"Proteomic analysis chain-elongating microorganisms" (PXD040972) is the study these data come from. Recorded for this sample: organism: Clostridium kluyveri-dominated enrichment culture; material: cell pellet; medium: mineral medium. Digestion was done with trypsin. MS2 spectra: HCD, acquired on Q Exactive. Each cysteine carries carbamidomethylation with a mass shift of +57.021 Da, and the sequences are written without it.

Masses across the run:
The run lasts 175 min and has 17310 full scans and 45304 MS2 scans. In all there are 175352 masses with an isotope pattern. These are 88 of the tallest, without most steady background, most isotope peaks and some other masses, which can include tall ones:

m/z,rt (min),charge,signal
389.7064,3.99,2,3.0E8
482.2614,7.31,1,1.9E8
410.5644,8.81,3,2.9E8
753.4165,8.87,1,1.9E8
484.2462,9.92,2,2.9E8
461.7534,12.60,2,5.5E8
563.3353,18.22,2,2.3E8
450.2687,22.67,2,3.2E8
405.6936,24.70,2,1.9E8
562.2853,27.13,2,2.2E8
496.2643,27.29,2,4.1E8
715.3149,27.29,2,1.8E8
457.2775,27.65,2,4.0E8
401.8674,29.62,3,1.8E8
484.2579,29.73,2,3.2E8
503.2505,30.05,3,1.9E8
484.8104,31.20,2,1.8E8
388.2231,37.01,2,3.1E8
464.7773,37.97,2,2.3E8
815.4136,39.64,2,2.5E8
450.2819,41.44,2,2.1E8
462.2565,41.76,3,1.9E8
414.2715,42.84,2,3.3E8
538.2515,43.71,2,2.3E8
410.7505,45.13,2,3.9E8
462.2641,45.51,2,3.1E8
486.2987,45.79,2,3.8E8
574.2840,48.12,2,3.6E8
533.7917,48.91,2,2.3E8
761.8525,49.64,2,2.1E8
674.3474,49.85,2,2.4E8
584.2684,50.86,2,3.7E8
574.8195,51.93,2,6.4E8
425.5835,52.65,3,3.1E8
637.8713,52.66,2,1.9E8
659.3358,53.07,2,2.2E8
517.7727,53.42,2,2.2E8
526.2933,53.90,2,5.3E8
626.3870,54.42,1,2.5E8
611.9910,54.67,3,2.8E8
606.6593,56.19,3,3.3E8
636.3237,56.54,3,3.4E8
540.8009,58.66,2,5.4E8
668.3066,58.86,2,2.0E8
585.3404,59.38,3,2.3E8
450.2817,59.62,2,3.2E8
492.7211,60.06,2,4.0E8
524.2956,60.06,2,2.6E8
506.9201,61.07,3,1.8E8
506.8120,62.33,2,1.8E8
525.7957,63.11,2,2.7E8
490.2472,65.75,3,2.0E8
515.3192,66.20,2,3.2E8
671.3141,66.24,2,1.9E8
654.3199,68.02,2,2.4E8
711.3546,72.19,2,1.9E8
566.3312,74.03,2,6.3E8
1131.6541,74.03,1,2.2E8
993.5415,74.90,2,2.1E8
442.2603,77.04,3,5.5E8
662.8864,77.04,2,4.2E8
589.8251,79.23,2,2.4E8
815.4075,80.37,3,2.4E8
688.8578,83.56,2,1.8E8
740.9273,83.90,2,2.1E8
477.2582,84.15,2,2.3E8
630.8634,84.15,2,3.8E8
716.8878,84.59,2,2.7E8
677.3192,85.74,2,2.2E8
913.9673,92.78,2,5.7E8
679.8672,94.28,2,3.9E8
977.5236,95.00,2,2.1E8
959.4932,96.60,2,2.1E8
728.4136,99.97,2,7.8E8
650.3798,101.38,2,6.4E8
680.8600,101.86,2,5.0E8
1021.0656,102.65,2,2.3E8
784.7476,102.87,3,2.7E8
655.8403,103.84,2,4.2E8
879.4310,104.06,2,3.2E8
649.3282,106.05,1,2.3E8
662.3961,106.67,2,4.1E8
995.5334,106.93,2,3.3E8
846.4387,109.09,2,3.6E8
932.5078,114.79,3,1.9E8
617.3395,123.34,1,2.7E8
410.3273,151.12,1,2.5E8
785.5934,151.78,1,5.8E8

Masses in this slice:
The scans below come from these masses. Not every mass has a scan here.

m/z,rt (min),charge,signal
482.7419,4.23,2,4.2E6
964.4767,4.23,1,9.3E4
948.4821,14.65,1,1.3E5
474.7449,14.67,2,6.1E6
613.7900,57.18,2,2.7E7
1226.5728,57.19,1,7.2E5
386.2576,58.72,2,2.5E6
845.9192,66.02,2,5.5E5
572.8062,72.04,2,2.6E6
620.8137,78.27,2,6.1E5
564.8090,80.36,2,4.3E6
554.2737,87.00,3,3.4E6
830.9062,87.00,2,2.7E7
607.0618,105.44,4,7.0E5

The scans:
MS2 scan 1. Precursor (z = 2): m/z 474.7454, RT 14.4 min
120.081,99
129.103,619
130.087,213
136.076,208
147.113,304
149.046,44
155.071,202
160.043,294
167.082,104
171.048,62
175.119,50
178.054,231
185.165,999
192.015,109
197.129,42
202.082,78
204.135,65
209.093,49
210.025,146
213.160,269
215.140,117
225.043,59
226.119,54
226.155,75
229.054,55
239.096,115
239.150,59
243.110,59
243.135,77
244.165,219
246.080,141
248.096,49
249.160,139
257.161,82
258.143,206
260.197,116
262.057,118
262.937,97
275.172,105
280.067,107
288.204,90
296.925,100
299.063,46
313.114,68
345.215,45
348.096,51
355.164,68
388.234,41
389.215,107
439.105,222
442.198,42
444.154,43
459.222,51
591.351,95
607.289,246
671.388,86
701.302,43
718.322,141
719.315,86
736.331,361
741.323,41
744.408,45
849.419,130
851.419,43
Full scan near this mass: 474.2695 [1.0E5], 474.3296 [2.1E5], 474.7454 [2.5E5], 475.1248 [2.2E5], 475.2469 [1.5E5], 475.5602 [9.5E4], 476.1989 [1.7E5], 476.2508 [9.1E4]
Peak assignments: y1-H2O = 129.103, y1-NH3 = 130.087, y1 = 147.113, a2 = 185.165, b2 = 213.160, y2-H2O = 257.161, y2-NH3 = 258.143, y2 = 275.172, y3 = 389.215, y4-NH3 = 459.222, y5 = 607.289, y6-H2O = 718.322, y6 = 736.331, y7 = 849.419
ID: VLEMSNQK
Confidence: very high, 99%

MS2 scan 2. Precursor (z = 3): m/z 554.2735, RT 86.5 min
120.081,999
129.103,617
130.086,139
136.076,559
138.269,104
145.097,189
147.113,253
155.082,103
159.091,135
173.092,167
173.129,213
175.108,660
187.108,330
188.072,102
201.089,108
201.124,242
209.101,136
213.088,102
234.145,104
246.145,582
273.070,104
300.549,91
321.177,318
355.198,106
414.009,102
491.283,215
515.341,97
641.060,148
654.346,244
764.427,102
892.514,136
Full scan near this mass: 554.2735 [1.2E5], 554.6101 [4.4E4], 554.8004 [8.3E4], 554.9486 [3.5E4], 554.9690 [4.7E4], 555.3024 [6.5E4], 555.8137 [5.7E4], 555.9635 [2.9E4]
Peak assignments: imm(F) = 120.081, y1-H2O = 129.103, y1-NH3 = 130.086, imm(Y) = 136.076, a2 = 145.097, y1 = 147.113, b2-H2O = 155.082, b2 = 173.092, int(IS-CO) = 173.129, int(IS) = 201.124, y2 = 234.145, y5²⁺ = 246.145, y3 = 321.177, y5 = 491.283, y6 = 654.346
ID: ATEDLTQTFYGISSK
Confidence: high, 90%

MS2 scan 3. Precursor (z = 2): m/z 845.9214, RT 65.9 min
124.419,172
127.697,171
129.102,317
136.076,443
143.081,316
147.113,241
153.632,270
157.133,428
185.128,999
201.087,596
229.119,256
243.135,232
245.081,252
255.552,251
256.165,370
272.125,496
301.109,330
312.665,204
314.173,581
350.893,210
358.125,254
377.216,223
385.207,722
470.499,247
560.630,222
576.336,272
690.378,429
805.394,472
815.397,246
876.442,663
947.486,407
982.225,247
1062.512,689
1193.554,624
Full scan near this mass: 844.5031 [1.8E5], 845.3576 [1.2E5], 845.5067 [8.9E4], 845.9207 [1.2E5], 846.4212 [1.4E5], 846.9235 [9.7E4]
Peak assignments: y1-H2O = 129.102, int(AA) = 143.081, y1 = 147.113, a2 = 157.133, b2 = 185.128, int(AE) = 201.087, int(EL) = 243.135, b3 = 256.165, int(AAE) = 272.125, int(AEL) = 314.173, b4 = 385.207, y6 = 576.336, y7 = 690.378, b8 = 815.397, y9 = 876.442, y10 = 947.486, y11 = 1062.512, y12 = 1193.554
ID: LAAELMDAAN(+0.98)NTGTAVK
Confidence: high, 90%
Also possible: LAAELMDAANN(+0.98)TGTAVK (very low, 10%)

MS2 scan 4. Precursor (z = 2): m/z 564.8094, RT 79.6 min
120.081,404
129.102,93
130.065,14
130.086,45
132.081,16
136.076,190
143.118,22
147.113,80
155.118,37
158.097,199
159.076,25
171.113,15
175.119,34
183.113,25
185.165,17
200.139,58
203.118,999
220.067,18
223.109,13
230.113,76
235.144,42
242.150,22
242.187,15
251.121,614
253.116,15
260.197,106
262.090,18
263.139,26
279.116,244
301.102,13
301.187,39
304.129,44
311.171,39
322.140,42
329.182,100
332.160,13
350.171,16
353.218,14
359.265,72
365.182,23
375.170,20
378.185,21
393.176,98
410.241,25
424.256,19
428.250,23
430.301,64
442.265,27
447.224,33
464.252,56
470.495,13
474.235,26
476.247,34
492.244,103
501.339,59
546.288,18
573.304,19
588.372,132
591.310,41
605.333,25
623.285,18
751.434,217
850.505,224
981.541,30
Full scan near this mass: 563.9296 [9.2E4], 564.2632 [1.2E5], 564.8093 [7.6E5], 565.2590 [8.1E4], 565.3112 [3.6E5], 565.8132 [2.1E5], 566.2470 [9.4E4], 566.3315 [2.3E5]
Peak assignments: imm(F) = 120.081, y1-H2O = 129.102, y1-NH3 = 130.086, imm(Y) = 136.076, int(AV-CO) = 143.118, y1 = 147.113, int(SA) = 159.076, int(AV) = 171.113, int(SAA) = 230.113, int(VY-CO) = 235.144, int(AAV) = 242.150, y2-H2O = 242.187, a2 = 251.121, y2 = 260.197, int(VY) = 263.139, b2 = 279.116, int(YSA-H2O) = 304.129, int(YSA) = 322.140, int(SAAV) = 329.182, int(VYS-H2O) = 332.160, int(VYS) = 350.171, y3 = 359.265, b3 = 378.185, int(YSAA) = 393.176, y4 = 430.301, y5 = 501.339, y6 = 588.372, y7 = 751.434, y8 = 850.505, y9 = 981.541
ID: FMVYSAAVLK
Confidence: very high, 99%

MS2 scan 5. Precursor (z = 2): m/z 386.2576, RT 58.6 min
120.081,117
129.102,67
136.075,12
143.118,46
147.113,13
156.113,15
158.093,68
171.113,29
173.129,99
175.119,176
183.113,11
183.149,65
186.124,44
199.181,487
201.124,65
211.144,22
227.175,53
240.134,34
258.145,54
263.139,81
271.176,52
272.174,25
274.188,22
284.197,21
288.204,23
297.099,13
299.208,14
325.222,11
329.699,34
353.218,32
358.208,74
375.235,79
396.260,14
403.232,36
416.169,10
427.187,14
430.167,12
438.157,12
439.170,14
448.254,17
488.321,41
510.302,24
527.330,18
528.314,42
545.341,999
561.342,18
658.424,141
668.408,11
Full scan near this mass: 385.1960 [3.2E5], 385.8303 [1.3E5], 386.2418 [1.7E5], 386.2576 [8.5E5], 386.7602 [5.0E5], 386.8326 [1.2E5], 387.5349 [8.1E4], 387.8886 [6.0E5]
Peak assignments: int(IG-CO) = 143.118, y1-NH3 = 158.093, int(IG) = 171.113, int(IS-CO) = 173.129, y1 = 175.119, int(IS-H2O) = 183.113, a2 = 199.181, int(IS) = 201.124, b2 = 227.175, int(GIS-H2O) = 240.134, int(GIS) = 258.145, y2-NH3 = 271.176, b3 = 284.197, y2 = 288.204, y3-NH3 = 358.208, y3 = 375.235, y4 = 488.321, y5-H2O = 527.330, y5-NH3 = 528.314, y5 = 545.341, y6 = 658.424
ID: LIGISIR
Confidence: very high, 99%

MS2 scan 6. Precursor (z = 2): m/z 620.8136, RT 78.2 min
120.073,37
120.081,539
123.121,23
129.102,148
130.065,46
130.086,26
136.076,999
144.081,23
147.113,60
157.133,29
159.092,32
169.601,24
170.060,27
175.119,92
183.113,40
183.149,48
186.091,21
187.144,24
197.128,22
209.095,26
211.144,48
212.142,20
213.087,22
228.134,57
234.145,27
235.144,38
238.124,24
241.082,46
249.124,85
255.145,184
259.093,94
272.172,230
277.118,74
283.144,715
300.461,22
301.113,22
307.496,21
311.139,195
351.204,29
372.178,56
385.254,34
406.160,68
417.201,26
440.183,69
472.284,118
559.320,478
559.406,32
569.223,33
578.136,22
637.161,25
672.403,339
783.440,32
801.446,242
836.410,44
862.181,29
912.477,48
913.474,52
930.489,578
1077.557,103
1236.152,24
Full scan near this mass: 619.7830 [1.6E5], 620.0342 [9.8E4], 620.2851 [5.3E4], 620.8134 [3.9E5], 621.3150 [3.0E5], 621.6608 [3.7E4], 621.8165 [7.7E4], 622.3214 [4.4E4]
Peak assignments: imm(F) = 120.081, imm(Y) = 136.076, y1 = 175.119, int(IP-CO) = 183.149, int(IP) = 211.144, int(EE-H2O) = 241.082, int(FE-CO) = 249.124, y2-NH3 = 255.145, int(EE) = 259.093, y2 = 272.172, int(FE) = 277.118, a2 = 283.144, b2 = 311.139, int(EEI) = 372.178, y3 = 385.254, int(FEE) = 406.160, b3 = 440.183, y4 = 472.284, y5 = 559.320, b4 = 569.223, y6 = 672.403, y7-H2O = 783.440, y7 = 801.446, y8-H2O = 912.477, y8-H2O isotope = 913.474, y8 = 930.489, y9 = 1077.557
ID: YFEEISSIPR
Confidence: very high, 99%

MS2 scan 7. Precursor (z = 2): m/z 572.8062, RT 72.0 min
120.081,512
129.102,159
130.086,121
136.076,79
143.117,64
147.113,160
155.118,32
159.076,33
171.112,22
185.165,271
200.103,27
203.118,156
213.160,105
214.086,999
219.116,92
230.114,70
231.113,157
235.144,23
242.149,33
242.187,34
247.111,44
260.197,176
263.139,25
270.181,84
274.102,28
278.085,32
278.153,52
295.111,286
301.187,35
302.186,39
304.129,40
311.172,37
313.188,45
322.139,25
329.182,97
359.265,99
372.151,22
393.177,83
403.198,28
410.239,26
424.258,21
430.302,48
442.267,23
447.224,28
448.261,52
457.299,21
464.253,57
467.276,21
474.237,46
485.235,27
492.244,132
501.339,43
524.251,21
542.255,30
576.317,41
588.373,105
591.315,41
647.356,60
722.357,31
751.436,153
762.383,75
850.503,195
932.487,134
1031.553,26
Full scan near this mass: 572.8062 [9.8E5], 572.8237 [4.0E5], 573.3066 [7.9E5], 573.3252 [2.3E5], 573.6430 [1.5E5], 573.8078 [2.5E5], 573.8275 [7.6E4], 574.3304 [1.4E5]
Relative to scan 4, this peptide measures about 15.99 Da heavier. Recurring here: scan 4's y1, y2, y3, y4, y5, y6, y7 and y8. Moved by the same mass: scan 4's b2 to 295.111.
Peak assignments: imm(F) = 120.081, y1-H2O = 129.102, y1-NH3 = 130.086, imm(Y) = 136.076, y1 = 147.113, int(SAA) = 230.114, b2-CH4SO = 231.113, int(AAV) = 242.149, y2-H2O = 242.187, y2 = 260.197, b2 = 295.111, int(YSA-H2O) = 304.129, int(YSA) = 322.139, int(SAAV) = 329.182, y3 = 359.265, int(YSAA) = 393.177, y4 = 430.302, y5 = 501.339, y6 = 588.373, y7 = 751.436, y8 = 850.503
ID: FM(+15.99)VYSAAVLK
Confidence: very high, 99%
Further peaks fit a co-eluting peptide: IVGIDAGAGIMK (2+), giving b2 = 213.160, b3 = 270.181, y2 = 278.153, y4 = 448.261, y6 = 576.317, y7 = 647.356, y8 = 762.383, y10 = 932.487, y11 = 1031.553

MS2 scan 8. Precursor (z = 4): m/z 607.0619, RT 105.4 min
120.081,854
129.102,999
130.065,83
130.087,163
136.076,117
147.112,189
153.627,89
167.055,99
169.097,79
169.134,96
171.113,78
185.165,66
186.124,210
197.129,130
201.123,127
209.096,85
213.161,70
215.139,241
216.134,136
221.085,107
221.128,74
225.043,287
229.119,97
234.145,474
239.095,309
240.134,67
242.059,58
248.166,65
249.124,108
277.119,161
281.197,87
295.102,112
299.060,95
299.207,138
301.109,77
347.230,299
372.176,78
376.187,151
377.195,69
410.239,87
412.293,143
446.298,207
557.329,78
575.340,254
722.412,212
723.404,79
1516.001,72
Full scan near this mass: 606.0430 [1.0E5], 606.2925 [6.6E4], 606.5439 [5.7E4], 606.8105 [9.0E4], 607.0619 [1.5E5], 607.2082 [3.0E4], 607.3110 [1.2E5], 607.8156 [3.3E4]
Peak assignments: imm(F) = 120.081, y1-H2O = 129.102, y1-NH3 = 130.087, y1 = 147.112, b2 = 171.113, int(VL-CO) = 185.165, int(GK) = 186.124, int(LS) = 201.123, int(VL) = 213.161, y4-NH3²⁺ = 215.139, y2-H2O = 216.134, int(TF-CO) = 221.128, int(EV) = 229.119, y2 = 234.145, int(TF) = 249.124, int(FE) = 277.119, b3-H2O = 281.197, b3 = 299.207, y3 = 347.230, int(LEE) = 372.176, int(FEV) = 376.187, b4 = 412.293, y4 = 446.298, y5-H2O = 557.329, y5 = 575.340, y6 = 722.412
ID: IGKLEELEKMEEDGTFEVLSK at M+1
Confidence: high, 90%

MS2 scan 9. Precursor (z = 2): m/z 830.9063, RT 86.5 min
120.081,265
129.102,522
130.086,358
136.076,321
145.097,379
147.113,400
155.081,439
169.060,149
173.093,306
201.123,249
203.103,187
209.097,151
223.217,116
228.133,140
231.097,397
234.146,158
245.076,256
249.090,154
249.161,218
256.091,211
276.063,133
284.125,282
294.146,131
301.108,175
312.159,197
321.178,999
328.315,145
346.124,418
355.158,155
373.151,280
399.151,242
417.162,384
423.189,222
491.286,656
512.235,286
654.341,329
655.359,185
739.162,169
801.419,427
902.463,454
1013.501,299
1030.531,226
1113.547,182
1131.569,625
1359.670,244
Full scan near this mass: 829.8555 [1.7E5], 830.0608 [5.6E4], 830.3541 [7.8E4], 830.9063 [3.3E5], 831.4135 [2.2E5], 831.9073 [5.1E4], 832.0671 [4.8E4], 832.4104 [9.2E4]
Same neutral mass as scan 2, at another charge and at about the same time. Recurring here: scan 2's b2, y1, y2, y3, y5 and y6.
Peak assignments: imm(F) = 120.081, y1-H2O = 129.102, y1-NH3 = 130.086, imm(Y) = 136.076, a2 = 145.097, y1 = 147.113, b2-H2O = 155.081, b2 = 173.093, int(IS) = 201.123, int(TE-CO) = 203.103, int(TE) = 231.097, y2 = 234.146, int(ED) = 245.076, b3-H2O = 284.125, y3 = 321.178, int(TED) = 346.124, b4-H2O = 399.151, b4 = 417.162, y5 = 491.286, b5-H2O = 512.235, y6 = 654.341, y7 = 801.419, y8 = 902.463, y9-NH3 = 1013.501, y9 = 1030.531, y10-H2O = 1113.547, y10 = 1131.569, y12 = 1359.670
ID: ATEDLTQTFYGISSK
Confidence: very high, 99%

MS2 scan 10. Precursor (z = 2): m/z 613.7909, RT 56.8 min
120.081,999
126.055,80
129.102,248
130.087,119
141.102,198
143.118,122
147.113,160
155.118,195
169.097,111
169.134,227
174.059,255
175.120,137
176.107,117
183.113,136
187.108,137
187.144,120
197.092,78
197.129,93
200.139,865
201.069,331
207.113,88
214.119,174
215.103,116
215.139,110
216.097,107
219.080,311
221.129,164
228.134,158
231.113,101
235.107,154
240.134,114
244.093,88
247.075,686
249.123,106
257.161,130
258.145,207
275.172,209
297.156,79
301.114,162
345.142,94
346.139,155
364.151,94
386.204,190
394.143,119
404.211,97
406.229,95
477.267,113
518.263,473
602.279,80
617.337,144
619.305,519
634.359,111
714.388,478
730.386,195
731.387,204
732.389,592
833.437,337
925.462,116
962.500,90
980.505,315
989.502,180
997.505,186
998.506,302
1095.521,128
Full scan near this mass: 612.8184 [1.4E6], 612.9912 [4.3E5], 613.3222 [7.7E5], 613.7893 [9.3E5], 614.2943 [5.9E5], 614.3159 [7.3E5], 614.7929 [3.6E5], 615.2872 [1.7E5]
Peak assignments: imm(F) = 120.081, y1-H2O = 129.102, y1-NH3 = 130.087, y1 = 147.113, int(TL-CO) = 187.144, int(TL-H2O) = 197.129, int(TL) = 215.139, int(TN) = 216.097, a2 = 219.080, int(FT-CO) = 221.129, int(FT-H2O) = 231.113, int(NE) = 244.093, b2 = 247.075, int(FT) = 249.123, y2-H2O = 257.161, y2-NH3 = 258.145, y2 = 275.172, int(TNE) = 345.142, int(DFT-H2O) = 346.139, int(DFT) = 364.151, y3-H2O = 386.204, b3 = 394.143, y3 = 404.211, y4 = 518.263, y5-NH3 = 602.279, y5 = 619.305, y6 = 732.389, y7 = 833.437, y8-H2O = 962.500, y8 = 980.505
ID: MDFTLTNEQK
Confidence: very high, 99%

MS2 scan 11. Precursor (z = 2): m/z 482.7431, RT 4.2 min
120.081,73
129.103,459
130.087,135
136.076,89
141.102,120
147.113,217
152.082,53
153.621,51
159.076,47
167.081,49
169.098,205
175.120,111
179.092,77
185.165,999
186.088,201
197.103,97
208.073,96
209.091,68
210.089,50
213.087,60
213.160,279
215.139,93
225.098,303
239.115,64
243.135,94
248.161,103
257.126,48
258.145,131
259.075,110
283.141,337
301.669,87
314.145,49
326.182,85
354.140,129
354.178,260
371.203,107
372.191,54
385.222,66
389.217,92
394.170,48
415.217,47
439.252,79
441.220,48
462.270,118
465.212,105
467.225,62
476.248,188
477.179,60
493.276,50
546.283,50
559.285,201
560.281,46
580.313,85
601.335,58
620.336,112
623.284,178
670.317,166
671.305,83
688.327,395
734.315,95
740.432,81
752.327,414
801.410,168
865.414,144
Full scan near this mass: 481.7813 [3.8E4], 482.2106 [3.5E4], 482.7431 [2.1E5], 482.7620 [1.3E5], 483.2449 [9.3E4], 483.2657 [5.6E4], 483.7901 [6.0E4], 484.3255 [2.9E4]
Compared with scan 1, this peptide measures about 16.00 Da heavier. Recurring here: scan 1's b2, y1 and y3. Moved by the same mass: that scan's y5 to 623.284, y6 to 752.327, y7 to 865.414.
Peak assignments: y1-H2O = 129.103, y1-NH3 = 130.087, y1 = 147.113, a2 = 185.165, b2 = 213.160, y2-NH3 = 258.145, y3-H2O = 371.203, y3-NH3 = 372.191, y3 = 389.217, y4 = 476.248, int(M(+15.99)SNQ) = 477.179, y5-CH4SO = 559.285, y5 = 623.284, y6-CH4SO = 688.327, y6-H2O = 734.315, y6 = 752.327, y7-CH4SO = 801.410, y7 = 865.414
ID: VLEM(+15.99)SNQK
Confidence: very high, 99%

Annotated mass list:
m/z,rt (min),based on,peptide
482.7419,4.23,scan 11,VLEM(+15.99)SNQK
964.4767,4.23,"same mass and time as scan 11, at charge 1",VLEM(+15.99)SNQK
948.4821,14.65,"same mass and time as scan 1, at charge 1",VLEMSNQK
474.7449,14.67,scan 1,VLEMSNQK
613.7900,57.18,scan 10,MDFTLTNEQK
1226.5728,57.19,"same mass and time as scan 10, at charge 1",MDFTLTNEQK
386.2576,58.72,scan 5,LIGISIR
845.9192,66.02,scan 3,LAAELMDAAN(+0.98)NTGTAVK (site uncertain)
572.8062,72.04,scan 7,FM(+15.99)VYSAAVLK
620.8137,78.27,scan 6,YFEEISSIPR
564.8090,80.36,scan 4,FMVYSAAVLK
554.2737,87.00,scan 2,ATEDLTQTFYGISSK
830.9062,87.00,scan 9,ATEDLTQTFYGISSK
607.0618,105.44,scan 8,IGKLEELEKMEEDGTFEVLSK at M+1